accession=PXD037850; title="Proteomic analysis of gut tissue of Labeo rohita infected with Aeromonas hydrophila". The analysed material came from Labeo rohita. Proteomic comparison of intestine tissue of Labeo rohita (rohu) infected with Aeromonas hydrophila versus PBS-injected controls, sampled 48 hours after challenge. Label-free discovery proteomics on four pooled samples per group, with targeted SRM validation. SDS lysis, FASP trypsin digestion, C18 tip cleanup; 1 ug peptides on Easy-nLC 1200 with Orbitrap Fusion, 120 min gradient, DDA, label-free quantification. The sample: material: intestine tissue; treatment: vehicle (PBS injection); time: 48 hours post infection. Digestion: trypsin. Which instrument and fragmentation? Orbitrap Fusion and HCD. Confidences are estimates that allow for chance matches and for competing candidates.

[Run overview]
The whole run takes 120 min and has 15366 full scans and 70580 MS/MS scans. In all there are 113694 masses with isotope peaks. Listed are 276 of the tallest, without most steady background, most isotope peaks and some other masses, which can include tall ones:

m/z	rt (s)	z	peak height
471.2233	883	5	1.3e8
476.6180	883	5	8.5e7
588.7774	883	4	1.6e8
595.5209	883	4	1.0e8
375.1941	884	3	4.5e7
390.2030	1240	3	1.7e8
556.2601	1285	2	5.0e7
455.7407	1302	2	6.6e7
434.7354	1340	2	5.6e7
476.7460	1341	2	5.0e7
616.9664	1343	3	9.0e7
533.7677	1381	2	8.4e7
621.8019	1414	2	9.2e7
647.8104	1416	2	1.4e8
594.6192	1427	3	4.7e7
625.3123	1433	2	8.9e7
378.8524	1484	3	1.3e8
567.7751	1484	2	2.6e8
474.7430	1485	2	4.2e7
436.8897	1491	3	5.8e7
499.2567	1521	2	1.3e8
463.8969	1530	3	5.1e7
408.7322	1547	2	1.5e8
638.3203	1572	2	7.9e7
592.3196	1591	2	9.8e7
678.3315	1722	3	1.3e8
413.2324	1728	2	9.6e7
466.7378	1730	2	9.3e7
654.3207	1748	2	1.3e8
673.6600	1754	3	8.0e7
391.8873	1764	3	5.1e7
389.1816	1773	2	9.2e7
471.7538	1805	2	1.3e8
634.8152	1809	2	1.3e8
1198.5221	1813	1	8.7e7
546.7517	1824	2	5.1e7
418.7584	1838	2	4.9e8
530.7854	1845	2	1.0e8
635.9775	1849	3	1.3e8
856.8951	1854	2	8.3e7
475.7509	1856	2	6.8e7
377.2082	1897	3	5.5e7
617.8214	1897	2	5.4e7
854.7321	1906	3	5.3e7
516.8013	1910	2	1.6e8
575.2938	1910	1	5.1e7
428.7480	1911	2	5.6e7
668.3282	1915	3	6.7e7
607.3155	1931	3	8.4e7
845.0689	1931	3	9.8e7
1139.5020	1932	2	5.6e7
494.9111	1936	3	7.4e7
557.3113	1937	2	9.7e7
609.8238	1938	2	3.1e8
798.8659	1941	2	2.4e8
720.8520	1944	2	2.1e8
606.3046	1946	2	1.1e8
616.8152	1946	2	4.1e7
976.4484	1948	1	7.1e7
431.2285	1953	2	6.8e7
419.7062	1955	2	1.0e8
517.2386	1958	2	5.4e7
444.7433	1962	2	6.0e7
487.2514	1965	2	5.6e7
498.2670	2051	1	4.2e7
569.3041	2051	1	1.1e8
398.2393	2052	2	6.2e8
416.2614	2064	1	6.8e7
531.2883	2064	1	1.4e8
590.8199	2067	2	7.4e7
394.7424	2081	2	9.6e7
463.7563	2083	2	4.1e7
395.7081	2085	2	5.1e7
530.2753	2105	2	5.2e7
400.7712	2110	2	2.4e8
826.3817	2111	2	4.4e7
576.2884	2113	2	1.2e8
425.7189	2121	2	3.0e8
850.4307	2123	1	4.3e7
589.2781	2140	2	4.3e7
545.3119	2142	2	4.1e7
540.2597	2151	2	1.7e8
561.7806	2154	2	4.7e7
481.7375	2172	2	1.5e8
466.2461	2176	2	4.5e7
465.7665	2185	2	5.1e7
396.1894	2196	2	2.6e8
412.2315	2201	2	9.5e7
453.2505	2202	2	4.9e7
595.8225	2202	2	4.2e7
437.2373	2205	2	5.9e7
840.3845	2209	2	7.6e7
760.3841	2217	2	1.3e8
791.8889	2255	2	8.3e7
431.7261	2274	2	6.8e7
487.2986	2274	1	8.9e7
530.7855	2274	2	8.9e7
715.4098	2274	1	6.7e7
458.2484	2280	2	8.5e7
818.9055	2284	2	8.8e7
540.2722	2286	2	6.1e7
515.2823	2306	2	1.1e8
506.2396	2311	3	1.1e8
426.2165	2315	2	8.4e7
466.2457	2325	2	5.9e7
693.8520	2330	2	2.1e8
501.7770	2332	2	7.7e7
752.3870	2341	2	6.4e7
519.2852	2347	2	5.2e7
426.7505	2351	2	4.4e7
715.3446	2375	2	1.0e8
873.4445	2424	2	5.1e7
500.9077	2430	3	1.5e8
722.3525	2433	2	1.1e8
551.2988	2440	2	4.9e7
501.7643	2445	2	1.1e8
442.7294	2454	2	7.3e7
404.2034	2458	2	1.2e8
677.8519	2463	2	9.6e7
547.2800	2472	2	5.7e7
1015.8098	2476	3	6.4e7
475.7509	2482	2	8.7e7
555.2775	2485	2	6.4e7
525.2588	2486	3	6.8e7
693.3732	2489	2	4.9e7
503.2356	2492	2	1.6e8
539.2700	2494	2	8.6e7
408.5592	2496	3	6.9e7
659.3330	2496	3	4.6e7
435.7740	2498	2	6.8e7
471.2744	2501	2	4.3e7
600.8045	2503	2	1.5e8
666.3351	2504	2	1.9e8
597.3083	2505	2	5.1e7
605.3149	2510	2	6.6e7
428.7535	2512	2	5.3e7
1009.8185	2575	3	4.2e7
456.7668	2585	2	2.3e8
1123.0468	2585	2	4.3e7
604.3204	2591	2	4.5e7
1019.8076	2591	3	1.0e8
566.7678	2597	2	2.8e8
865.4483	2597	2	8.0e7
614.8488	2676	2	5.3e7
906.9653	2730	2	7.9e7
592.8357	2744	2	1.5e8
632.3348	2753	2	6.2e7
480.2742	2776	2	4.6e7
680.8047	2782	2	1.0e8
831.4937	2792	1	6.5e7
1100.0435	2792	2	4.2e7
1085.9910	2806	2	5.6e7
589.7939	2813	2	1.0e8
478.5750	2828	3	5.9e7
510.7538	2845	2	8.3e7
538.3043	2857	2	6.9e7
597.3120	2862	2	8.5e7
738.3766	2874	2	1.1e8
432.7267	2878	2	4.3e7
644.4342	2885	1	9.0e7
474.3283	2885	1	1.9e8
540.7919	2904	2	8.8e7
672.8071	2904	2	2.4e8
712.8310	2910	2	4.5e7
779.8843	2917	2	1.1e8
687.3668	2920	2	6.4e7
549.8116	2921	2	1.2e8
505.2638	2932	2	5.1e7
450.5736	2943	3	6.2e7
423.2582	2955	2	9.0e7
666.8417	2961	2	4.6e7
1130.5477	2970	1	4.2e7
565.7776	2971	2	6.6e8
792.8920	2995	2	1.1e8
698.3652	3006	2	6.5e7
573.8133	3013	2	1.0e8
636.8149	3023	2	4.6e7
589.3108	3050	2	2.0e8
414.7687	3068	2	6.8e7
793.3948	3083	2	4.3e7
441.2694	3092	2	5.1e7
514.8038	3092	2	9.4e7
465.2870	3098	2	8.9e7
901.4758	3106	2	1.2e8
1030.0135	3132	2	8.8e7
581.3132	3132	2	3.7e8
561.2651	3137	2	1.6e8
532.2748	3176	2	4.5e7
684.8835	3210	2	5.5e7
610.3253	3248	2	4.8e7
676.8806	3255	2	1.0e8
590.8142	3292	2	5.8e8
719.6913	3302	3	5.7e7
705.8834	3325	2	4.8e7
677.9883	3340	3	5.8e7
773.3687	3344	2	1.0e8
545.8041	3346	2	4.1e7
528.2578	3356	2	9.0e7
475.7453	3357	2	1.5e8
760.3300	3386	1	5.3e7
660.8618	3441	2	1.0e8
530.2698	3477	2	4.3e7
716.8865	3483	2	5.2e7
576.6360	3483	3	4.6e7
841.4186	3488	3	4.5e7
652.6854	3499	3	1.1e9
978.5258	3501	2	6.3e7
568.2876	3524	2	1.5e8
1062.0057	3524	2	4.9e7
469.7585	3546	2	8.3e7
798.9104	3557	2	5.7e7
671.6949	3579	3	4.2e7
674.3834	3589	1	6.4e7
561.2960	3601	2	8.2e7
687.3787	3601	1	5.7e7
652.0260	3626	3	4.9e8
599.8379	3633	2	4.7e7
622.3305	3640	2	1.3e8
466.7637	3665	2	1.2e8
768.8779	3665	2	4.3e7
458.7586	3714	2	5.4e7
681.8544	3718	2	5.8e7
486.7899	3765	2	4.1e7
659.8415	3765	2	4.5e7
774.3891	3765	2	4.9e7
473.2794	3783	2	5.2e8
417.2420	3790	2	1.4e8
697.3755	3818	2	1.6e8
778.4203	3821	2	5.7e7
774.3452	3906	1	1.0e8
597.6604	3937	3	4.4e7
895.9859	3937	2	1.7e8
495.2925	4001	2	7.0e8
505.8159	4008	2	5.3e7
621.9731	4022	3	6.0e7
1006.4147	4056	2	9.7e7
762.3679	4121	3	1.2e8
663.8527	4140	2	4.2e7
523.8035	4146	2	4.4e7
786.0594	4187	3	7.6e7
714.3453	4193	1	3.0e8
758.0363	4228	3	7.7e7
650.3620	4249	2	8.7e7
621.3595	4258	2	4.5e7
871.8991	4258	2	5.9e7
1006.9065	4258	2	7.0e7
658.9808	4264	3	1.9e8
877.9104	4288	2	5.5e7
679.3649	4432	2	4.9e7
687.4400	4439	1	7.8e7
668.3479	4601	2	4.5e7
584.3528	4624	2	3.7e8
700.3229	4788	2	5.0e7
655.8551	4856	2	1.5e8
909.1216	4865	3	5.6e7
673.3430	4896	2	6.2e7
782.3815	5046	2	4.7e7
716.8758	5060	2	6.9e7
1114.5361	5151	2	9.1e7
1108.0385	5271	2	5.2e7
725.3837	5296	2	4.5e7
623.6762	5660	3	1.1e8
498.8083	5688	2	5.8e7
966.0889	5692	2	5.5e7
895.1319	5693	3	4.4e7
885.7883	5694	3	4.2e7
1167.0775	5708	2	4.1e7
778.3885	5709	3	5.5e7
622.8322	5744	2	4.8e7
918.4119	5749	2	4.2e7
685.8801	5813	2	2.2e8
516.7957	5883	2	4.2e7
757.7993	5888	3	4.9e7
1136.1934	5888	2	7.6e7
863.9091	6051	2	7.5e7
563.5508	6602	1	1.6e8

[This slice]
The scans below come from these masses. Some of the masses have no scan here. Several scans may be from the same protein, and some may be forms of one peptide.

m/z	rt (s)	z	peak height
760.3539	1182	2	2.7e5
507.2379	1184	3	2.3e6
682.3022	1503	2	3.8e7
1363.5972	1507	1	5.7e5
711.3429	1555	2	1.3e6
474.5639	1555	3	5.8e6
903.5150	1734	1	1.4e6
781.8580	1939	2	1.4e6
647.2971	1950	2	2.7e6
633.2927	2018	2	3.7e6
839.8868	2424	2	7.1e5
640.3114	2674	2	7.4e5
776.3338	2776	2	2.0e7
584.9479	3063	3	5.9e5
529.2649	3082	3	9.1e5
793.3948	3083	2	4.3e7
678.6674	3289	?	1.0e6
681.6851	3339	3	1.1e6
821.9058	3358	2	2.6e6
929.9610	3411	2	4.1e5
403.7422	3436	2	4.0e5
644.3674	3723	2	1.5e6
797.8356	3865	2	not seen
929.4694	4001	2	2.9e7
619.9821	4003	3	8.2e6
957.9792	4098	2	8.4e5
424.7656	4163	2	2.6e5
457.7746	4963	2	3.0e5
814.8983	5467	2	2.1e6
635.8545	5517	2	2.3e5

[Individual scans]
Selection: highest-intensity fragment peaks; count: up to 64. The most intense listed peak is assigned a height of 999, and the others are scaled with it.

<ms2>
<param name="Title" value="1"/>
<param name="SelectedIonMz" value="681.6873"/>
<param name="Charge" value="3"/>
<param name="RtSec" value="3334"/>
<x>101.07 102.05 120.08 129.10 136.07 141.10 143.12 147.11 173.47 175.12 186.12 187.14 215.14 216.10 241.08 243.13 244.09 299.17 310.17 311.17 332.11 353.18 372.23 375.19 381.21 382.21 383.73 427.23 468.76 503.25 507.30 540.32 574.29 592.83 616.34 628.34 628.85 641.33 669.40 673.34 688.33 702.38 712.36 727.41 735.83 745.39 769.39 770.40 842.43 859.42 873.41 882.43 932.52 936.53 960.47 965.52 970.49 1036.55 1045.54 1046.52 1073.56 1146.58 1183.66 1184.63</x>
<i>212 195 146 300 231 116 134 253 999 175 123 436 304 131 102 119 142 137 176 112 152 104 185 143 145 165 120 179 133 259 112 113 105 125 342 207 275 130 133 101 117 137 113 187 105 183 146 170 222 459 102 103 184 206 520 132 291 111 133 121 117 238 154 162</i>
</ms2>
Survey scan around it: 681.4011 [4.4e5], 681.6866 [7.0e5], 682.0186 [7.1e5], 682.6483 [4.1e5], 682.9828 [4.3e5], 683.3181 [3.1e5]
Peak labels: 175.12 is y(1) +R | 375.19 is y(3) +AE | 503.25 is y(4) +Q | 616.34 is y(5) +L | 745.39 is y(6) +E | 859.42 is y(7) +N | 960.47 is y(8) +T | 1073.56 is y(9) +L | 186.12 is b(1) +[Carbamidomethyl]-K | 372.23 is b(3) +SV | 628.34 is b(5) +QQ | 727.41 is b(6) +V | 842.43 is b(7) +D | 970.49 is b(8) +Q | 1184.63 is b(10) +LT | 592.83 is b(10)^2 | 243.13 is y(4)-H2O^2 | 641.33 is b(11)-NH3^2 | 101.07 is imm. Q | 102.05 is imm. E
Putative peptide: [Carbamidomethyl]-KSVQQVDQLTNELQAER [50%]; else K[Carbamidomethyl]SVQQVDQLTNELQAER [20%]; else something else [30%]
The peaks do not settle the modification site.
Protein: Myosin-11-like isoform X1 (ROHU_015601, A0A498NNZ3), if the peptide is right

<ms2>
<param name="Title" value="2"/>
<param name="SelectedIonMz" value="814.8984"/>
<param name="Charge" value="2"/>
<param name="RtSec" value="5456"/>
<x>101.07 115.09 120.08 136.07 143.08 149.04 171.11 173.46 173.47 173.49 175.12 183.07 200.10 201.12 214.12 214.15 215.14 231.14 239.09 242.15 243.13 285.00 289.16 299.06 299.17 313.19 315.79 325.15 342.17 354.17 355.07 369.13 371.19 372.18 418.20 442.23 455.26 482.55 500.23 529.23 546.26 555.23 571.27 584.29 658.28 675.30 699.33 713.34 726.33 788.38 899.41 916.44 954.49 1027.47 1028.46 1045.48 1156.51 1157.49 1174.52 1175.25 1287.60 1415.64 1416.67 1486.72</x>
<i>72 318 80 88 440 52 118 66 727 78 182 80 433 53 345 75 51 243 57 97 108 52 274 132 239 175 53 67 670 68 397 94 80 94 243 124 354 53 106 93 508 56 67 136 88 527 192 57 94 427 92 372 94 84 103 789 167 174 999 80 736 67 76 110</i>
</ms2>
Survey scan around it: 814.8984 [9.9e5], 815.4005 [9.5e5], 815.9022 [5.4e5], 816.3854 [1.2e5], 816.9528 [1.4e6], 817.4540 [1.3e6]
Peak labels: 175.12 is y(1) +R | 289.16 is y(2) +N | 418.20 is y(3) +E | 546.26 is y(4) +Q | 675.30 is y(5) +E | 788.38 is y(6) +L | 916.44 is y(7) +Q | 1045.48 is y(8) +E | 1174.52 is y(9) +E | 1287.60 is y(10) +L | 143.08 is b(1) +[Carbamyl]-V | 214.12 is b(2) +A | 342.17 is b(3) +Q | 455.26 is b(4) +L | 584.29 is b(5) +E | 713.34 is b(6) +E | 954.49 is b(8) +QL | 529.23 is y(4)-NH3 | 658.28 is y(5)-NH3 | 899.41 is y(7)-NH3 | 1027.47 is y(8)-H2O | 1028.46 is y(8)-NH3 | 1156.51 is y(9)-H2O | 1157.49 is y(9)-NH3 | 699.33 is y(11)-H2O^2 | 325.15 is b(3)-NH3 | 115.09 is a(1) | 200.10 is internal AQ | 214.15 is internal QL-CO | 215.14 is internal LE-CO | 242.15 is internal QL | 243.13 is internal LE | 313.19 is internal AQL | 371.19 is internal QLE | 442.23 is internal AQLE | 101.07 is imm. Q
Putative peptide: [Carbamyl]-VAQLEEQLEQENR [90%]
Protein: Myosin-11-like isoform X1 (ROHU_015601, A0A498NNZ3)

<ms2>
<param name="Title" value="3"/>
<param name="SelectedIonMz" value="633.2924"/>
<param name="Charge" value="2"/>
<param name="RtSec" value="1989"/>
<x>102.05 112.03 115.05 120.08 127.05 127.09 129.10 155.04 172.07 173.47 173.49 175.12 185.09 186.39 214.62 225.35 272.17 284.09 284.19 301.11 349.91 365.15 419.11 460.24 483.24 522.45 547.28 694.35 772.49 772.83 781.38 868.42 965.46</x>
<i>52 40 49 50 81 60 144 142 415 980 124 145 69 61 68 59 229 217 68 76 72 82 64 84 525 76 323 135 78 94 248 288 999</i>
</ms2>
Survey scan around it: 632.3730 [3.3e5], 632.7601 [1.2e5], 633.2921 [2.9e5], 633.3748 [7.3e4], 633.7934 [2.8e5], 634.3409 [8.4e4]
Peak labels: 175.12 is y(1) +R | 272.17 is y(2) +P | 460.24 is y(4) +ST | 547.28 is y(5) +S | 694.35 is y(6) +F | 781.38 is y(7) +S | 868.42 is y(8) +S | 965.46 is y(9) +P | 483.24 is y(9)^2 | 172.07 is b(2) +GN | 301.11 is b(3) +E | 155.04 is b(2)-NH3 | 284.09 is b(3)-NH3 | 185.09 is internal PS | 102.05 is imm. E | 120.08 is imm. F
Putative peptide: GNEPSSFSSTPR [99%]
Protein: Myosin-11-like isoform X1 (ROHU_015601, A0A498NNZ3)

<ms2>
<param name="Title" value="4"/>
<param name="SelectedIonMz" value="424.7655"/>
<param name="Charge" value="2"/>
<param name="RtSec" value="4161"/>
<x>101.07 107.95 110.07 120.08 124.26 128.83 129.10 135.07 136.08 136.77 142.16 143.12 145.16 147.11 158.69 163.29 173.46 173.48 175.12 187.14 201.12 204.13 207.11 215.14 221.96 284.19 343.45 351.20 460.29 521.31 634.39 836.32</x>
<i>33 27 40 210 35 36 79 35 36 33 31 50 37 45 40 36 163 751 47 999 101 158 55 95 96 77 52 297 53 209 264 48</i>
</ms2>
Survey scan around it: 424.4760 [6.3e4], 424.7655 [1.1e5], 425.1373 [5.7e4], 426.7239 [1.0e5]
Peak labels: 147.11 is y(1) +K | 204.13 is y(2) +G | 351.20 is y(3) +F | 521.31 is y(5) +GI | 634.39 is y(6) +I | 215.14 is b(2) +TI | 129.10 is y(1)-H2O | 187.14 is a(2) | 284.19 is internal IIG | 120.08 is imm. F
Putative peptide: TIIGIFGK [99%]
Protein: a variant or close relative of Gypsy retrotransposon integrase-like protein 1 (ROHU_000406, A0A498P6A0)

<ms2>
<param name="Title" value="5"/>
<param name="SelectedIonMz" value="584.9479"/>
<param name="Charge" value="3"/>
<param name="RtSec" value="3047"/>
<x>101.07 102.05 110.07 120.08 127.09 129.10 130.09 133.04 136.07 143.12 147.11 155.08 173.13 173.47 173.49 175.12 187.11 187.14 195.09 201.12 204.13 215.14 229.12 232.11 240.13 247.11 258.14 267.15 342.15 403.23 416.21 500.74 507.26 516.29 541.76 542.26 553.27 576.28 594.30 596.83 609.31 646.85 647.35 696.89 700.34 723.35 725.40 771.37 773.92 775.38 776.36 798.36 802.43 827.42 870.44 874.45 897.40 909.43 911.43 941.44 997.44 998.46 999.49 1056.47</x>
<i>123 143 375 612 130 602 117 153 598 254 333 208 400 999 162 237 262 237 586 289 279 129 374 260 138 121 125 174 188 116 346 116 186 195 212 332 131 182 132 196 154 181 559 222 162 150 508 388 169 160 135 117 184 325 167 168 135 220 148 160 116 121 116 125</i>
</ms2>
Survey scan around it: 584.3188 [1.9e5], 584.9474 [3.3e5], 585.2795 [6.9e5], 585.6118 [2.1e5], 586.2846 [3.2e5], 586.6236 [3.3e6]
Peak labels: 147.11 is y(1) +K | 204.13 is y(2) +G | 416.21 is y(4) +PD | 553.27 is y(5) +H | 700.34 is y(6) +F | 771.37 is y(7) +A | 870.44 is y(8) +V | 195.09 is b(2) +GH | 342.15 is b(3) +F | 609.31 is b(6) +GPI | 723.35 is b(7) +N | 129.10 is y(1)-H2O | 130.09 is y(1)-NH3 | 187.11 is y(2)-NH3 | 110.07 is imm. H | 120.08 is imm. F | 133.04 is imm. C(cam)
Putative peptide: GHFGPINC[Carbamidomethyl]VAFHPDGK [99%]
Protein: Eukaryotic translation initiation factor 3 subunit I (EIF3I, A0A498LYA1)

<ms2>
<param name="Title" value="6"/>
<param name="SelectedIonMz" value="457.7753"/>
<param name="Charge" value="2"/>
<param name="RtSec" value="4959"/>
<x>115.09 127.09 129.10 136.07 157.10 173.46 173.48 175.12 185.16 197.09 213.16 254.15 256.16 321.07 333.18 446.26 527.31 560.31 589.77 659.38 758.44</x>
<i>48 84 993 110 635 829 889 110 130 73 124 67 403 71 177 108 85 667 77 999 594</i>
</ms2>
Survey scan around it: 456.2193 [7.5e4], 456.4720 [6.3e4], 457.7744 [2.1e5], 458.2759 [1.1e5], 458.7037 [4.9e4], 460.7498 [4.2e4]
Peak labels: 175.12 is y(1) +R | 659.38 is y(6) | 758.44 is y(7) +V | 157.10 is b(2) +GV | 256.16 is b(3) +V | 129.10 is a(2) | 185.16 is internal VL-CO | 213.16 is internal VL
Putative peptide: GVVLKAGDR [45%]; else something else [55%]
Protein: Gypsy retrotransposon integrase-like protein 1 (ROHU_000406, A0A498P6A0), if the peptide is right

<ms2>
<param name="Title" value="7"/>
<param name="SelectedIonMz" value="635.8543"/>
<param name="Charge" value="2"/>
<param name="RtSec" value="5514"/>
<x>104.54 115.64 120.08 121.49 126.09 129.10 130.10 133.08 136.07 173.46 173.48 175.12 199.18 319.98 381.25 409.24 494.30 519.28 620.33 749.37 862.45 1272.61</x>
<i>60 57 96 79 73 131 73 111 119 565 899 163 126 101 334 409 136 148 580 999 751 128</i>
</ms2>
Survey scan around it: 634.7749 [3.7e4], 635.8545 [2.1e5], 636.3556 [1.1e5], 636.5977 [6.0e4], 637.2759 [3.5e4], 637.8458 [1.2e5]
Peak labels: 175.12 is y(1) +R | 620.33 is y(6) | 749.37 is y(7) +E | 862.45 is y(8) +L | 409.24 is b(4) | 381.25 is a(4)
Putative peptide: [Gln->pyro-Glu]-QLALLETSSAVR [90%]
Protein: Eukaryotic translation initiation factor 3 subunit I (EIF3I, A0A498LYA1)

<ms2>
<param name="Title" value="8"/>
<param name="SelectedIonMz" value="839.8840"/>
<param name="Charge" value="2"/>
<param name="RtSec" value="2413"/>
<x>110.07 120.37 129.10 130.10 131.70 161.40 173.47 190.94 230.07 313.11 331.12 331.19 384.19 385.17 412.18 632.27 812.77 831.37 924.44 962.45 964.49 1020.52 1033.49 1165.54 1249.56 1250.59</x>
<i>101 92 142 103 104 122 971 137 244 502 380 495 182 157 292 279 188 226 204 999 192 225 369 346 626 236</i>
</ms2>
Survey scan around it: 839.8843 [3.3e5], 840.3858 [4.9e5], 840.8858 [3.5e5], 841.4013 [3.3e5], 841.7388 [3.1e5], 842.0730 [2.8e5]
Peak labels: 331.19 is y(3) +PSK | 962.45 is y(9) | 1033.49 is y(10) +A | 1249.56 is y(12) +SE | 230.07 is b(2) +DN | 331.12 is b(3) +T | 129.10 is y(1)-H2O | 313.11 is b(3)-H2O | 412.18 is b(4)-H2O | 831.37 is p-NH3^2 | 385.17 is internal SEAP | 632.27 is internal PSSTC[Carbamidomethyl]V
Putative peptide: DNTVSEAPSSTC[Carbamidomethyl]VPSK [90%]
Protein: Gypsy retrotransposon integrase-like protein 1 (ROHU_000406, A0A498P6A0)

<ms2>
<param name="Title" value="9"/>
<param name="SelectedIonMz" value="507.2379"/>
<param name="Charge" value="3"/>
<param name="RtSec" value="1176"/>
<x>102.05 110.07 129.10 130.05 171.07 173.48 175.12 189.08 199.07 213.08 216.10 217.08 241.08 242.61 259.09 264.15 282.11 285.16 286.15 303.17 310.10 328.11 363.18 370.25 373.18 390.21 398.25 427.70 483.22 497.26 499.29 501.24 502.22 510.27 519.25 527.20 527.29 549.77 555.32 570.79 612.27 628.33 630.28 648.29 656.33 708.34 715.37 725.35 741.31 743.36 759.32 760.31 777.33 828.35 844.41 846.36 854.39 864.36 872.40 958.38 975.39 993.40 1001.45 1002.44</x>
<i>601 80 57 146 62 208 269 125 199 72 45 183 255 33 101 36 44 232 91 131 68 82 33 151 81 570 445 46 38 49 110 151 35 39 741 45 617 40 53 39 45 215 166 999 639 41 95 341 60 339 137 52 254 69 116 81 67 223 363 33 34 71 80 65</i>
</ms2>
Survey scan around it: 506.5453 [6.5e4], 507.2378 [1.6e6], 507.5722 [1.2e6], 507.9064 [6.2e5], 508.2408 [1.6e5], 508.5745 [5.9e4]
Peak labels: 175.12 is y(1) +R | 303.17 is y(2) +Q | 390.21 is y(3) +S | 519.25 is y(4) +E | 648.29 is y(5) +E | 777.33 is y(6) +E | 864.36 is y(7) +S | 993.40 is y(8) +E | 285.16 is b(2) +RQ | 398.25 is b(3) +L | 527.29 is b(4) +E | 264.15 is b(4)^2 | 656.33 is b(5) +E | 743.36 is b(6) +S | 872.40 is b(7) +E | 1001.45 is b(8) +E | 286.15 is y(2)-NH3 | 373.18 is y(3)-NH3 | 501.24 is y(4)-H2O | 502.22 is y(4)-NH3 | 630.28 is y(5)-H2O | 759.32 is y(6)-H2O | 846.36 is y(7)-H2O | 975.39 is y(8)-H2O | 510.27 is b(4)-NH3 | 725.35 is b(6)-H2O | 363.18 is b(6)-H2O^2 | 854.39 is b(7)-H2O | 427.70 is b(7)-H2O^2 | 370.25 is a(3) | 499.29 is a(4) | 628.33 is a(5) | 715.37 is a(6) | 844.41 is a(7) | 189.08 is internal ES-CO | 199.07 is internal ES-H2O | 216.10 is internal SQ | 217.08 is internal ES | 241.08 is internal EE-H2O | 259.09 is internal EE | 102.05 is imm. E
Putative peptide: RQLEESEEESQR [99%]
Protein: Myosin-11-like isoform X1 (ROHU_015601, A0A498NNZ3)

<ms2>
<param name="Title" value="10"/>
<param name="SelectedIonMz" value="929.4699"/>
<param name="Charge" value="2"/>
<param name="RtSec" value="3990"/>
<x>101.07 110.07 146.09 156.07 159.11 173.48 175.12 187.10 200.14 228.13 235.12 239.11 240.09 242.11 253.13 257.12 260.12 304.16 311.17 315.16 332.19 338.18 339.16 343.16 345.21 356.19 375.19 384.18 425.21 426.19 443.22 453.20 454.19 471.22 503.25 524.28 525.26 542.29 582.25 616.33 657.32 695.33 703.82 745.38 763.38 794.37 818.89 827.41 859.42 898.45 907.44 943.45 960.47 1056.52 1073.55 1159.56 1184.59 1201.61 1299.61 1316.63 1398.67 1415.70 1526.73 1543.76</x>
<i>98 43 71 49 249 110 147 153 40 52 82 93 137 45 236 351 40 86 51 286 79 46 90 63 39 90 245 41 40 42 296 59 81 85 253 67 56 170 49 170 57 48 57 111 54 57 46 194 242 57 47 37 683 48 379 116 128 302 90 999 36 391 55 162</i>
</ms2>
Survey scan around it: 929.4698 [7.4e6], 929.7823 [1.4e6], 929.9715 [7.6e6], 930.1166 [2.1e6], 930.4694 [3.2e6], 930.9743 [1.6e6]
Peak labels: 175.12 is y(1) +R | 304.16 is y(2) +E | 375.19 is y(3) +A | 503.25 is y(4) +Q | 616.33 is y(5) +L | 745.38 is y(6) +E | 859.42 is y(7) +N | 960.47 is y(8) +T | 1073.55 is y(9) +L | 1201.61 is y(10) +Q | 1316.63 is y(11) +D | 1415.70 is y(12) +V | 1543.76 is y(13) +Q | 187.10 is b(2) +SV | 315.16 is b(3) +Q | 443.22 is b(4) +Q | 542.29 is b(5) +V | 657.32 is b(6) +D | 898.45 is b(8) +QL | 1056.52 is y(9)-NH3 | 1184.59 is y(10)-NH3 | 1299.61 is y(11)-NH3 | 1398.67 is y(12)-NH3 | 1526.73 is y(13)-NH3 | 763.38 is y(13)-H2O^2 | 827.41 is y(14)-H2O^2 | 425.21 is b(4)-H2O | 426.19 is b(4)-NH3 | 524.28 is b(5)-H2O | 525.26 is b(5)-NH3 | 159.11 is a(2) | 200.14 is internal VQ-CO | 228.13 is internal VQ | 257.12 is internal QQ | 343.16 is internal QVD | 356.19 is internal VQQ | 471.22 is internal QQVD | 101.07 is imm. Q
Putative peptide: SVQQVDQLTNELQAER [99%]
Protein: Myosin-11-like isoform X1 (ROHU_015601, A0A498NNZ3)

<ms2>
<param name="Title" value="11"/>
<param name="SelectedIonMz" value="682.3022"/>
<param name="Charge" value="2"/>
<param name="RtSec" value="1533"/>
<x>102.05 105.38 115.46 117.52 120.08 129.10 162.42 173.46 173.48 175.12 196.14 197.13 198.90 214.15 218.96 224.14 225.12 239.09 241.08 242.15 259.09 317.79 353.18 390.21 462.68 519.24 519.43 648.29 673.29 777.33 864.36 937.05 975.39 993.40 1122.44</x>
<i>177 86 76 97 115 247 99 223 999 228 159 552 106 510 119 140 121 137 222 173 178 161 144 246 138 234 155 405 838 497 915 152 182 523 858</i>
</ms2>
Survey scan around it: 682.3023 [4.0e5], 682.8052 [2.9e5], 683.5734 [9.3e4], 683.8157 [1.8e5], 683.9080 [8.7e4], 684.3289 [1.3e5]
Relative to scan 9, this peptide measures about 156.10 Da lighter. The peaks in common include that scan's y(1), y(3), y(4), y(5), y(6), y(7) and y(8). Shifted by that mass: scan 9's b(3) to 242.15 (b(2) here).
Peak labels: 175.12 is y(1) +R | 390.21 is y(3) +SQ | 519.24 is y(4) +E | 648.29 is y(5) +E | 777.33 is y(6) +E | 864.36 is y(7) +S | 993.40 is y(8) +E | 1122.44 is y(9) +E | 242.15 is b(2) +QL | 975.39 is y(8)-H2O | 224.14 is b(2)-H2O | 225.12 is b(2)-NH3 | 353.18 is b(3)-H2O | 214.15 is a(2) | 673.29 is p-H2O^2 | 241.08 is internal EE-H2O | 259.09 is internal EE | 102.05 is imm. E
Putative peptide: QLEESEEESQR [99%]
Protein: Myosin-11-like isoform X1 (ROHU_015601, A0A498NNZ3)

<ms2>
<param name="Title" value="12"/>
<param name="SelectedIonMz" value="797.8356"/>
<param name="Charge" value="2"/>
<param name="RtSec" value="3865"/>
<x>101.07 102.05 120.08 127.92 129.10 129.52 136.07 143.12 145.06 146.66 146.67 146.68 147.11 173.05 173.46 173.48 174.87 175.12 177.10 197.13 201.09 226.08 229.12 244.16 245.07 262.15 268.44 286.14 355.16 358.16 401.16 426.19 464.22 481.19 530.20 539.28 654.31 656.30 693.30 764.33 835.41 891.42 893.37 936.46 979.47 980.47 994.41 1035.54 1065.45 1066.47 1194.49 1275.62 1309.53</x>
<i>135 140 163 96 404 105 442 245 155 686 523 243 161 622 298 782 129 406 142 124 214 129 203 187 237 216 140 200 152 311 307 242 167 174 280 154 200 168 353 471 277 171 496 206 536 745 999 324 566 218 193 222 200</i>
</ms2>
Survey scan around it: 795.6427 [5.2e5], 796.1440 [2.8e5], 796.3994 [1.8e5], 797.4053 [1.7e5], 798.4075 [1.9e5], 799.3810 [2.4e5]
Peak labels: 175.12 is y(1) +R | 262.15 is y(2) +S | 464.22 is y(4) +AM | 693.30 is y(6) +ND | 764.33 is y(7) +A | 893.37 is y(8) +E | 994.41 is y(9) +T | 1065.45 is y(10) +A | 1194.49 is y(11) +E | 1309.53 is y(12) +D | 173.05 is b(1) +[Carbamyl]-E | 286.14 is b(2) +L | 401.16 is b(3) +D | 530.20 is b(4) +E | 145.06 is a(1) | 358.16 is internal LDE | 102.05 is imm. E
Putative peptide: [Carbamyl]-ELDEATEANDAMSR [90%]
Protein: Myosin-11-like isoform X1 (ROHU_015601, A0A498NNZ3)

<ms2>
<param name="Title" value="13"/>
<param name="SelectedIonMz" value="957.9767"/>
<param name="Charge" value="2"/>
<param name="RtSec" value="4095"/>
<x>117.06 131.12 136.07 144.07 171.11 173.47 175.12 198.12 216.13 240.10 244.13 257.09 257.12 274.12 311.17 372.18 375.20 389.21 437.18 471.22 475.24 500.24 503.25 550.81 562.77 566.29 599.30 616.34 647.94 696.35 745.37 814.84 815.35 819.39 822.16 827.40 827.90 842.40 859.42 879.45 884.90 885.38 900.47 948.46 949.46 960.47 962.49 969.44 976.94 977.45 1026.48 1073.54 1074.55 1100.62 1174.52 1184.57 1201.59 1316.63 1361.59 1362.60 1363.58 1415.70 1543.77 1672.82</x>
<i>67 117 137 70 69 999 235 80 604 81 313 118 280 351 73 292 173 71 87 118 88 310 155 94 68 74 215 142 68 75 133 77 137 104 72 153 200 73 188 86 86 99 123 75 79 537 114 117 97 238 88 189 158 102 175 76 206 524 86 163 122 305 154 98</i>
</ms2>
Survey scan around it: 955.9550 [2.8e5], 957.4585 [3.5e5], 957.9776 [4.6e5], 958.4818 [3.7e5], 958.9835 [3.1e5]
Against scan 10, this peptide measures about 57.01 Da heavier. The peaks in common include that scan's y(6), y(7), y(8), y(9), y(10), y(11), y(12) and y(13). Moved by the same mass: scan 10's b(3) to 372.18, b(4) to 500.24, b(5) to 599.30.
Peak labels: 175.12 is y(1) +R | 375.20 is y(3) +AE | 503.25 is y(4) +Q | 616.34 is y(5) +L | 745.37 is y(6) +E | 859.42 is y(7) +N | 960.47 is y(8) +T | 1073.54 is y(9) +L | 1201.59 is y(10) +Q | 1316.63 is y(11) +D | 1415.70 is y(12) +V | 1543.77 is y(13) +Q | 244.13 is b(2) +[Carbamidomethyl]-SV | 372.18 is b(3) +Q | 500.24 is b(4) +Q | 599.30 is b(5) +V | 842.40 is b(7) +DQ | 1184.57 is y(10)-NH3 | 827.40 is y(14)-H2O^2 | 827.90 is y(14)-NH3^2 | 117.06 is a(1) | 216.13 is a(2) | 949.46 is p-NH3^2 | 257.12 is internal QQ | 471.22 is internal QQVD
Putative peptide: [Carbamidomethyl]-SVQQVDQLTNELQAER [70%]; else something else [30%]
Protein: Myosin-11-like isoform X1 (ROHU_015601, A0A498NNZ3), if the peptide is right

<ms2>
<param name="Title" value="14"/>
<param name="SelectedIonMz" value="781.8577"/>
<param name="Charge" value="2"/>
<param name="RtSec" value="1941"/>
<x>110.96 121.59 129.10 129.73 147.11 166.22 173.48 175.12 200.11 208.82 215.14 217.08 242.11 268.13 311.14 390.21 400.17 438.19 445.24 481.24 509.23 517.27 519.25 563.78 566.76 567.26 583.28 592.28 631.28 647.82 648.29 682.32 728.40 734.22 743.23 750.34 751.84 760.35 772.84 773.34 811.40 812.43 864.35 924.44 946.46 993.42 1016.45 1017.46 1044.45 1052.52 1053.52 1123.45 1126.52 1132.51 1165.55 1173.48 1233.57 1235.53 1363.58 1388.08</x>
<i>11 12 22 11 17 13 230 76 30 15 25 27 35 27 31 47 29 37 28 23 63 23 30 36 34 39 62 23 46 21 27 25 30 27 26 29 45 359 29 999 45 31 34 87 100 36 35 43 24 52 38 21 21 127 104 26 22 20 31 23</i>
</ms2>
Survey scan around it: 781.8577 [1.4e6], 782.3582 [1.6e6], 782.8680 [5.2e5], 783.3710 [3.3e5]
Compared with scan 9, this peptide measures about 43.01 Da heavier. Shared peaks include scan 9's y(1), y(3), y(4), y(5), y(7) and y(8). Shifted by that mass: that scan's b(8) to 1044.45.
Peak labels: 175.12 is y(1) +R | 390.21 is y(3) +SQ | 519.25 is y(4) +E | 648.29 is y(5) +E | 864.35 is y(7) +SE | 993.42 is y(8) +E | 1235.53 is y(10) +LE | 1363.58 is y(11) +Q | 200.11 is b(1) +[Carbamyl]-R | 1044.45 is b(8) | 1173.48 is b(9) +E | 311.14 is b(2)-NH3 | 682.32 is b(5)-NH3 | 1016.45 is a(8) | 772.84 is p-H2O^2 | 773.34 is p-NH3^2 | 1017.46 is a(8)+i
Putative peptide: [Carbamyl]-RQLEESEEESQR [75%]; else something else [25%]
Protein: Myosin-11-like isoform X1 (ROHU_015601, A0A498NNZ3), if the peptide is right

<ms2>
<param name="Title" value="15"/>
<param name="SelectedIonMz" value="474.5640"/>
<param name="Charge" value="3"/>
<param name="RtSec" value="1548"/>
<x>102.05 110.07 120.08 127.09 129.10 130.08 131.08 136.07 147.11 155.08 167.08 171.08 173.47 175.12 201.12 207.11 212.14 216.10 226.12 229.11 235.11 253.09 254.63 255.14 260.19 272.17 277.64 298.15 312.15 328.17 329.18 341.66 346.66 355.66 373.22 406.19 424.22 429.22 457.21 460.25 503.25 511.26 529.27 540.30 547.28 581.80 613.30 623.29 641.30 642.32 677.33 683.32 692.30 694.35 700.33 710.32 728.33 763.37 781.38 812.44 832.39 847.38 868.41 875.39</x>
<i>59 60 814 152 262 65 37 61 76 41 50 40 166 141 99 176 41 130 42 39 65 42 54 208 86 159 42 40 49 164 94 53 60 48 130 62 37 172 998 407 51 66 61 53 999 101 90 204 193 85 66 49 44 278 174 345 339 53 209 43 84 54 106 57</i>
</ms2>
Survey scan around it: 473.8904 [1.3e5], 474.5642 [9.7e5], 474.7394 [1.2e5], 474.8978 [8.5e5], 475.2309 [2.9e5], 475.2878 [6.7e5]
Compared with scan 3, the neutral mass is about 156.10 Da heavier. Recurring here: scan 3's y(1), y(2), y(4), y(5), y(6), y(7) and y(8). Moved by the same mass: that scan's b(2) to 328.17 (b(3) here), b(3) to 457.21 (b(4) here).
Peak labels: 175.12 is y(1) +R | 272.17 is y(2) +P | 373.22 is y(3) +T | 460.25 is y(4) +S | 547.28 is y(5) +S | 694.35 is y(6) +F | 781.38 is y(7) +S | 868.41 is y(8) +S | 328.17 is b(3) +RGN | 457.21 is b(4) +E | 229.11 is b(4)^2 | 277.64 is b(5)^2 +P | 641.30 is b(6) +S | 728.33 is b(7) +S | 875.39 is b(8) +F | 255.14 is y(2)-NH3 | 529.27 is y(5)-H2O | 677.33 is y(6)-NH3 | 763.37 is y(7)-H2O | 623.29 is b(6)-H2O | 312.15 is b(6)-H2O^2 | 710.32 is b(7)-H2O | 355.66 is b(7)-H2O^2 | 429.22 is a(4) | 613.30 is a(6) | 700.33 is a(7) | 207.11 is internal SF-CO | 235.11 is internal SF | 102.05 is imm. E | 120.08 is imm. F
Putative peptide: RGNEPSSFSSTPR [99%]
Protein: Myosin-11-like isoform X1 (ROHU_015601, A0A498NNZ3)

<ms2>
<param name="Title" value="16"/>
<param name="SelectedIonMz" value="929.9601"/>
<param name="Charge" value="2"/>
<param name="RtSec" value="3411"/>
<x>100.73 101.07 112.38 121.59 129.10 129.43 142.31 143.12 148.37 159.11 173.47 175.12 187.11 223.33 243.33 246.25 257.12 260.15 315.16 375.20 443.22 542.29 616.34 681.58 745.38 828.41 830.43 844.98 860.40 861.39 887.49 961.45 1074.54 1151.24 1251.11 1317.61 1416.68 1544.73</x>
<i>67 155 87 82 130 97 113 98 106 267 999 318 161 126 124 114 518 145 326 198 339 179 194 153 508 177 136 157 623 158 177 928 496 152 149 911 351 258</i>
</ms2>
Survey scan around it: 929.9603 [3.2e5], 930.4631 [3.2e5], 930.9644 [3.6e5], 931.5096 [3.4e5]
Compared with scan 10, the neutral mass is about 0.98 Da heavier. The peaks in common include scan 10's b(2), b(3), b(4), b(5), y(1), y(3), y(5) and y(6). Shifted by that mass: that scan's y(7) to 860.40, y(8) to 961.45, y(9) to 1074.54, y(11) to 1317.61, y(12) to 1416.68.
Peak labels: 175.12 is y(1) +R | 375.20 is y(3) +AE | 616.34 is y(5) +LQ | 745.38 is y(6) +E | 860.40 is y(7) +N[Deamidated] | 961.45 is y(8) +T | 1074.54 is y(9) +L | 1317.61 is y(11) +DQ | 1416.68 is y(12) +V | 1544.73 is y(13) +Q | 187.11 is b(2) +SV | 315.16 is b(3) +Q | 443.22 is b(4) +Q | 542.29 is b(5) +V | 159.11 is a(2) | 257.12 is internal QQ | 101.07 is imm. Q
Putative peptide: SVQQVDQLTN[Deamidated]ELQAER [99%]
Protein: Myosin-11-like isoform X1 (ROHU_015601, A0A498NNZ3)

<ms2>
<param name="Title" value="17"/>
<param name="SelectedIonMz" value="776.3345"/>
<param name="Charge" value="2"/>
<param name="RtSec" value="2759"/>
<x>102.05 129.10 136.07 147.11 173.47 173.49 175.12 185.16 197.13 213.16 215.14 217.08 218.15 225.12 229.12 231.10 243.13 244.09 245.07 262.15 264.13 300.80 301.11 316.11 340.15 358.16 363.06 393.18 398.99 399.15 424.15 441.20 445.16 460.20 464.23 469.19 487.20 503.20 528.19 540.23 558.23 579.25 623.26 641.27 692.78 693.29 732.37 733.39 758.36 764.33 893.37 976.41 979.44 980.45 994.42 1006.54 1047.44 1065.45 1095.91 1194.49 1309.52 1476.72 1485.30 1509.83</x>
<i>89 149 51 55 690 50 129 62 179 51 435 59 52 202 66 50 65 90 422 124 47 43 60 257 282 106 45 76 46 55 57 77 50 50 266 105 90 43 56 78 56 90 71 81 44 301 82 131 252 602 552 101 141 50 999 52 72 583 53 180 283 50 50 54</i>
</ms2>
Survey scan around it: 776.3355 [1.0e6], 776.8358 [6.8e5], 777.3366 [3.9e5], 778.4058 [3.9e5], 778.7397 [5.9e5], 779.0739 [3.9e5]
Against scan 12, the neutral mass is about 43.00 Da lighter. The peaks in common include that scan's y(4), y(6), y(7), y(8), y(9), y(10), y(11) and y(12). Moved by the same mass: that scan's b(2) to 243.13, b(3) to 358.16, b(4) to 487.20.
Peak labels: 175.12 is y(1) +R | 262.15 is y(2) +S | 393.18 is y(3) +M | 464.23 is y(4) +A | 579.25 is y(5) +D | 693.29 is y(6) +N | 764.33 is y(7) +A | 893.37 is y(8) +E | 994.42 is y(9) +T | 1065.45 is y(10) +A | 1194.49 is y(11) +E | 1309.52 is y(12) +D | 243.13 is b(2) +EL | 358.16 is b(3) +D | 487.20 is b(4) +E | 558.23 is b(5) +A | 976.41 is y(9)-H2O | 1047.44 is y(10)-H2O | 225.12 is b(2)-H2O | 340.15 is b(3)-H2O | 469.19 is b(4)-H2O | 540.23 is b(5)-H2O | 641.27 is b(6)-H2O | 102.05 is a(1) | 215.14 is a(2) | 217.08 is internal DE-CO | 229.12 is internal LD | 231.10 is internal TE | 245.07 is internal DE | 301.11 is internal AND | 316.11 is internal DEA
Putative peptide: ELDEATEANDAMSR [99%]
Protein: Myosin-11-like isoform X1 (ROHU_015601, A0A498NNZ3)

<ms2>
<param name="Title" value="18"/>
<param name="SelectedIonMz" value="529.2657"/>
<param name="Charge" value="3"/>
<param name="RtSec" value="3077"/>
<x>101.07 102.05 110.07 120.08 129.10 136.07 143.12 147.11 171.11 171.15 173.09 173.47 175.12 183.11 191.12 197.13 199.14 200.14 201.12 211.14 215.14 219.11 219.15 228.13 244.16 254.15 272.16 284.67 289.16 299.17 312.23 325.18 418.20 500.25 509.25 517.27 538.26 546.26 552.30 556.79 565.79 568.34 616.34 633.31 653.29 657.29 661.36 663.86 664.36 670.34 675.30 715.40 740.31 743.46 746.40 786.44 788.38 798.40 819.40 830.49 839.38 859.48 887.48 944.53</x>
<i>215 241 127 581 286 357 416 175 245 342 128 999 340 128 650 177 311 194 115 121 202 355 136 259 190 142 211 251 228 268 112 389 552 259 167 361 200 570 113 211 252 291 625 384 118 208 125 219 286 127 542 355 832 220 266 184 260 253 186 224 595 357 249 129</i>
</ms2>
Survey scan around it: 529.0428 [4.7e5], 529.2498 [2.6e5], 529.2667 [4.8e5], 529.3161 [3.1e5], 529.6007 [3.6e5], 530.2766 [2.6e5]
Relative to scan 2, the neutral mass is about 43.01 Da lighter. Recurring here: that scan's y(1), y(2), y(3), y(4), y(5) and y(6). Moved by the same mass: that scan's b(2) to 171.11, b(3) to 299.17, b(6) to 670.34.
Peak labels: 175.12 is y(1) +R | 289.16 is y(2) +N | 418.20 is y(3) +E | 546.26 is y(4) +Q | 675.30 is y(5) +E | 788.38 is y(6) +L | 171.11 is b(2) +VA | 299.17 is b(3) +Q | 670.34 is b(6) +LEE | 798.40 is b(7) +Q | 657.29 is y(5)-H2O | 143.12 is a(2) | 101.07 is imm. Q | 102.05 is imm. E
Putative peptide: VAQLEEQLEQENR [99%]
Protein: Myosin-11-like isoform X1 (ROHU_015601, A0A498NNZ3)

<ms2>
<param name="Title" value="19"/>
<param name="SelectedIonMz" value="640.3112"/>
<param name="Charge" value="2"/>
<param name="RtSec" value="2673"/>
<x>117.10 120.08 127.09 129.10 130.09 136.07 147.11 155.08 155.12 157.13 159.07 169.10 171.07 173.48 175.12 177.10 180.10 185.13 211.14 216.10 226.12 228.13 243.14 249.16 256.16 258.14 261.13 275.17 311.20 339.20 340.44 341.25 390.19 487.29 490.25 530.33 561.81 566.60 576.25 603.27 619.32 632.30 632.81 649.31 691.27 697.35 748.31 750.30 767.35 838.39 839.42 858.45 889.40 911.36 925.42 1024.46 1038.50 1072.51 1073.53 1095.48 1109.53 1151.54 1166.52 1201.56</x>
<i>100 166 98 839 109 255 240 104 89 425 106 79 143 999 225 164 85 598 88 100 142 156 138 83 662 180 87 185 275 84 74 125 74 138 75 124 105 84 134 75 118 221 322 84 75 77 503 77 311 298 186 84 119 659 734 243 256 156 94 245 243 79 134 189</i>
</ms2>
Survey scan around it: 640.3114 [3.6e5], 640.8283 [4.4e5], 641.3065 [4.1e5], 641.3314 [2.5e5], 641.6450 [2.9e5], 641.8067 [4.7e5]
Peak labels: 147.11 is y(1) +K | 275.17 is y(2) +Q | 390.19 is y(3) +D | 576.25 is y(5) +DA | 748.31 is y(7) +GD | 911.36 is y(8) +Y | 1024.46 is y(9) +L | 1095.48 is y(10) +A | 1166.52 is y(11) +A | 185.13 is b(2) +IA | 256.16 is b(3) +A | 129.10 is y(1)-H2O | 130.09 is y(1)-NH3 | 258.14 is y(2)-NH3 | 157.13 is a(2) | 136.07 is imm. Y
Putative peptide: IAALYGDDADQK [99%]
Protein: Gypsy retrotransposon integrase-like protein 1 (ROHU_000406, A0A498P6A0)

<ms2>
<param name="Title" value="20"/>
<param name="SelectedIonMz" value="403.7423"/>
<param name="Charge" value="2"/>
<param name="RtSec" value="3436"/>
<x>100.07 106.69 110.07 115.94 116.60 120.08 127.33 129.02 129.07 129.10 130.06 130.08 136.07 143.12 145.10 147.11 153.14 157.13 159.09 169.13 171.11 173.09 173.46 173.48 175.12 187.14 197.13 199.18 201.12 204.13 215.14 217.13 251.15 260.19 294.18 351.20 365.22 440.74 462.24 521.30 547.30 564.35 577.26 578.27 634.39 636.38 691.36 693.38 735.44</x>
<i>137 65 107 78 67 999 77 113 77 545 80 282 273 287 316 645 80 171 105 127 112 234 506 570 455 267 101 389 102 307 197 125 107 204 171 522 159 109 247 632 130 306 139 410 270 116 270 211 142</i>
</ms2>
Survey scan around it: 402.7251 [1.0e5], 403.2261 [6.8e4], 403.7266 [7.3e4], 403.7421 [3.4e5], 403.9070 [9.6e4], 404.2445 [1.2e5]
Peak labels: 147.11 is y(1) +K | 204.13 is y(2) +G | 351.20 is y(3) +F | 521.30 is y(5) +GI | 634.39 is y(6) +I | 735.44 is y(7) +T | 173.09 is b(2) +AT | 129.10 is y(1)-H2O | 130.08 is y(1)-NH3 | 145.10 is a(2) | 120.08 is imm. F
Putative peptide: ATIGIFGK [99%]
Protein: Gypsy retrotransposon integrase-like protein 1 (ROHU_000406, A0A498P6A0)

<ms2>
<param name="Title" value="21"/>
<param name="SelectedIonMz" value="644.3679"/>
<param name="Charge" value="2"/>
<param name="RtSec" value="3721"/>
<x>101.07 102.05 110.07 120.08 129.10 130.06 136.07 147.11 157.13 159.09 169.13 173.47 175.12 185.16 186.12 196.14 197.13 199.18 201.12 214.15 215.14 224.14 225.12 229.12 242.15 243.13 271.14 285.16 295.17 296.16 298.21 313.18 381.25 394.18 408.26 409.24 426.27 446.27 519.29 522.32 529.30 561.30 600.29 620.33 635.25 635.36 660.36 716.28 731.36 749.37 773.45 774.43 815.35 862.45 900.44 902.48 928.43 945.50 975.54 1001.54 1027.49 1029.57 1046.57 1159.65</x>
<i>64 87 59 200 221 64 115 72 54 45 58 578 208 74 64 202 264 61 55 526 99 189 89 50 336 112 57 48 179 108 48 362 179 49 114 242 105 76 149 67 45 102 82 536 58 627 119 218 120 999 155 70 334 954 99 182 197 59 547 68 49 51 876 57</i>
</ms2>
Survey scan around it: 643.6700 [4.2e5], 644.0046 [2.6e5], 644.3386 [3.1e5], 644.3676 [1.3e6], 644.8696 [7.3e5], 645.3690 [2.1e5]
Compared with scan 7, this peptide measures about 17.03 Da heavier. The peaks in common include scan 7's y(1), y(6), y(7) and y(8). Shifted by that mass: that scan's b(4) to 426.27.
Peak labels: 175.12 is y(1) +R | 519.29 is y(5) | 620.33 is y(6) +T | 749.37 is y(7) +E | 862.45 is y(8) +L | 975.54 is y(9) +L | 1046.57 is y(10) +A | 1159.65 is y(11) +L | 242.15 is b(2) +QL | 313.18 is b(3) +A | 426.27 is b(4) +L | 731.36 is y(7)-H2O | 224.14 is b(2)-H2O | 225.12 is b(2)-NH3 | 295.17 is b(3)-H2O | 296.16 is b(3)-NH3 | 408.26 is b(4)-H2O | 409.24 is b(4)-NH3 | 522.32 is b(5)-NH3 | 101.07 is a(1) | 214.15 is a(2) | 635.36 is p-H2O^2 | 215.14 is internal LE-CO | 243.13 is internal LE | 298.21 is internal LAL | 102.05 is imm. E
Putative peptide: QLALLETSSAVR [99%]
Protein: Eukaryotic translation initiation factor 3 subunit I (EIF3I, A0A498LYA1)
Probably mixed in: EERGDEVLVELVDNGKK/3 at m/z 643.67, with 147.11 is y(1) | 446.27 is y(4) | 561.30 is y(5) | 660.36 is y(6) | 716.28 is b(6) | 773.45 is y(7) | 815.35 is b(7) | 902.48 is y(8) | 928.43 is b(8)

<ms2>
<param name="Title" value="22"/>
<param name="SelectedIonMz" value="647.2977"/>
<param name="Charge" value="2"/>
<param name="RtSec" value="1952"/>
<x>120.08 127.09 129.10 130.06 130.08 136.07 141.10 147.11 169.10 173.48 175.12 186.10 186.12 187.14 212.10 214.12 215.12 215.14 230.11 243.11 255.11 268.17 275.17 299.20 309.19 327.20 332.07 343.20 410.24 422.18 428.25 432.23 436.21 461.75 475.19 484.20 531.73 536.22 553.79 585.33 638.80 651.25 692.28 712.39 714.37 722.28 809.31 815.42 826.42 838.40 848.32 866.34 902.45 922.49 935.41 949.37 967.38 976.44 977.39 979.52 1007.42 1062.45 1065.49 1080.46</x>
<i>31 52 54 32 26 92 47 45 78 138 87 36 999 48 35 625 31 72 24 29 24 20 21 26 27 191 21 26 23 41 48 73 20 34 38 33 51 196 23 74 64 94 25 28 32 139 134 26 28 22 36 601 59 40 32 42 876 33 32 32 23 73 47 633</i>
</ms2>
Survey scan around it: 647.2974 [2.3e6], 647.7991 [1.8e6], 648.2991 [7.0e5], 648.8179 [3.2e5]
Peak labels: 175.12 is y(1) +R | 422.18 is y(3) +SC[Carbamidomethyl] | 536.22 is y(4) +N | 651.25 is y(5) +D | 722.28 is y(6) +A | 809.31 is y(7) +S | 866.34 is y(8) +G | 967.38 is y(9) +T | 484.20 is y(9)^2 | 1080.46 is y(10) +L | 214.12 is b(2) +NV | 327.20 is b(3) +L | 428.25 is b(4) +T | 848.32 is y(8)-H2O | 949.37 is y(9)-H2O | 475.19 is y(9)-H2O^2 | 1062.45 is y(10)-H2O | 531.73 is y(10)-H2O^2 | 309.19 is b(3)-H2O | 410.24 is b(4)-H2O | 186.12 is a(2) | 299.20 is a(3) | 187.14 is internal LT-CO | 215.14 is internal LT
Putative peptide: NVLTGSADNSC[Carbamidomethyl]R [99%]
Protein: Eukaryotic translation initiation factor 3 subunit I (EIF3I, A0A498LYA1)
Probably mixed in: QTYSTEPNNLK/2 at m/z 647.82, with 147.11 is y(1) | 230.11 is b(2) | 585.33 is y(5) | 714.37 is y(6) | 815.42 is y(7) | 902.45 is y(8)

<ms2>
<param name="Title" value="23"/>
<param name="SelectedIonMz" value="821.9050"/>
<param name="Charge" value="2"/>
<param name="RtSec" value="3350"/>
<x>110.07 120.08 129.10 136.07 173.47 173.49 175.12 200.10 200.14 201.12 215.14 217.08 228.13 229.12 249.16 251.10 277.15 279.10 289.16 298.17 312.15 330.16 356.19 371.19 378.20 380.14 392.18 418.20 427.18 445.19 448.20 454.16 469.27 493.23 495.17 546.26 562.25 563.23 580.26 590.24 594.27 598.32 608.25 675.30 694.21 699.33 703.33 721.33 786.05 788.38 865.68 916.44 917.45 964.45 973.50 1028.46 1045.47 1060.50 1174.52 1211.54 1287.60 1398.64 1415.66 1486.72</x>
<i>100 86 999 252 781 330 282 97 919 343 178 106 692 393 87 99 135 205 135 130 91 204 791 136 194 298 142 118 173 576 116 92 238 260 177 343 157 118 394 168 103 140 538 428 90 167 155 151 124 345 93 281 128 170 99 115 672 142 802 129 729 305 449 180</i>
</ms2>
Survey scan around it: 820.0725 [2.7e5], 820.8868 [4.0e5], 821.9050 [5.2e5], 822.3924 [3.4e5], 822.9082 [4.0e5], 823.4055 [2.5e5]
Against scan 18, the neutral mass is about 57.02 Da heavier. Shared peaks include scan 18's y(1), y(2), y(3), y(4), y(5) and y(6). Moved by the same mass: that scan's b(2) to 228.13, b(3) to 356.19.
Peak labels: 175.12 is y(1) +R | 289.16 is y(2) +N | 418.20 is y(3) +E | 546.26 is y(4) +Q | 675.30 is y(5) +E | 788.38 is y(6) +L | 916.44 is y(7) +Q | 1045.47 is y(8) +E | 1174.52 is y(9) +E | 1287.60 is y(10) +L | 1415.66 is y(11) +Q | 1486.72 is y(12) +A | 228.13 is b(2) +[Carbamidomethyl]-VA | 356.19 is b(3) +Q | 469.27 is b(4) +L | 598.32 is b(5) +E | 1028.46 is y(8)-NH3 | 1398.64 is y(11)-NH3 | 699.33 is y(11)-H2O^2 | 129.10 is a(1) | 200.14 is a(2) | 371.19 is internal QLE
Putative peptide: [Carbamidomethyl]-VAQLEEQLEQENR [85%]; else something else [15%]
Protein: Myosin-11-like isoform X1 (ROHU_015601, A0A498NNZ3)

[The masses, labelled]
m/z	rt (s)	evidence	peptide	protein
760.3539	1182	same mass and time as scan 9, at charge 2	RQLEESEEESQR	Myosin-11-like isoform X1 (A0A498NNZ3)
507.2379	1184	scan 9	RQLEESEEESQR	Myosin-11-like isoform X1 (A0A498NNZ3)
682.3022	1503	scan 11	QLEESEEESQR	Myosin-11-like isoform X1 (A0A498NNZ3)
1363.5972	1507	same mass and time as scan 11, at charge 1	QLEESEEESQR	Myosin-11-like isoform X1 (A0A498NNZ3)
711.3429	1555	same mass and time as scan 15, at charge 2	RGNEPSSFSSTPR	Myosin-11-like isoform X1 (A0A498NNZ3)
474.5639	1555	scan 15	RGNEPSSFSSTPR	Myosin-11-like isoform X1 (A0A498NNZ3)
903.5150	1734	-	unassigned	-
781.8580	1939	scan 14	[Carbamyl]-RQLEESEEESQR (uncertain)	Myosin-11-like isoform X1 (A0A498NNZ3), if the peptide is right
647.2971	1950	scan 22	NVLTGSADNSC[Carbamidomethyl]R	EIF3I
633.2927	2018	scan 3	GNEPSSFSSTPR	Myosin-11-like isoform X1 (A0A498NNZ3)
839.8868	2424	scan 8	DNTVSEAPSSTC[Carbamidomethyl]VPSK	Gypsy retrotransposon integrase-like protein 1 (A0A498P6A0)
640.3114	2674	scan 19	IAALYGDDADQK	Gypsy retrotransposon integrase-like protein 1 (A0A498P6A0)
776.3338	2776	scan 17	ELDEATEANDAMSR	Myosin-11-like isoform X1 (A0A498NNZ3)
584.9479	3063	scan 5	GHFGPINC[Carbamidomethyl]VAFHPDGK	EIF3I
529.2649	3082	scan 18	VAQLEEQLEQENR	Myosin-11-like isoform X1 (A0A498NNZ3)
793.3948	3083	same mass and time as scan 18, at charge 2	VAQLEEQLEQENR	Myosin-11-like isoform X1 (A0A498NNZ3)
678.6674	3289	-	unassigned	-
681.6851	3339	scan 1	[Carbamidomethyl]-KSVQQVDQLTNELQAER (uncertain)	Myosin-11-like isoform X1 (A0A498NNZ3), if the peptide is right
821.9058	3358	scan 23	[Carbamidomethyl]-VAQLEEQLEQENR	Myosin-11-like isoform X1 (A0A498NNZ3)
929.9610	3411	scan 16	SVQQVDQLTN[Deamidated]ELQAER	Myosin-11-like isoform X1 (A0A498NNZ3)
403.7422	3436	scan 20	ATIGIFGK	Gypsy retrotransposon integrase-like protein 1 (A0A498P6A0)
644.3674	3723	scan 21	QLALLETSSAVR	EIF3I
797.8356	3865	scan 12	[Carbamyl]-ELDEATEANDAMSR	Myosin-11-like isoform X1 (A0A498NNZ3)
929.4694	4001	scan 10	SVQQVDQLTNELQAER	Myosin-11-like isoform X1 (A0A498NNZ3)
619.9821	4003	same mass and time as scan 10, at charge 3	SVQQVDQLTNELQAER	Myosin-11-like isoform X1 (A0A498NNZ3)
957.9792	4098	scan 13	[Carbamidomethyl]-SVQQVDQLTNELQAER (uncertain)	Myosin-11-like isoform X1 (A0A498NNZ3), if the peptide is right
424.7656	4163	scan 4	TIIGIFGK	a variant or close relative of Gypsy retrotransposon integrase-like protein 1 (A0A498P6A0)
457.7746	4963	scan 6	GVVLKAGDR (only a guess)	Gypsy retrotransposon integrase-like protein 1 (A0A498P6A0), if the peptide is right
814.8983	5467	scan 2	[Carbamyl]-VAQLEEQLEQENR	Myosin-11-like isoform X1 (A0A498NNZ3)
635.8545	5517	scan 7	[Gln->pyro-Glu]-QLALLETSSAVR	EIF3I

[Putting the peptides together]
- Scans 2, 3, 9, 10, 11, 12, 15, 16, 17, 18 and 23: 7 peptides of Myosin-11-like isoform X1 (ROHU_015601, A0A498NNZ3). These scans cover residues 1638-1653, 1699-1711, 1725-1736, 1747-1760 and 1771-1783 of its 1816 residues. Scans 1, 13 and 14 may belong here too.
- Scans 4, 8, 19 and 20: 4 peptides of Gypsy retrotransposon integrase-like protein 1 (ROHU_000406, A0A498P6A0) or of its close relatives. Scan 6 may belong here too.
- Scans 5, 7, 21 and 22: 3 peptides of Eukaryotic translation initiation factor 3 subunit I (EIF3I, A0A498LYA1). These scans cover residues 571-582, 591-602 and 788-803 of its 830 residues.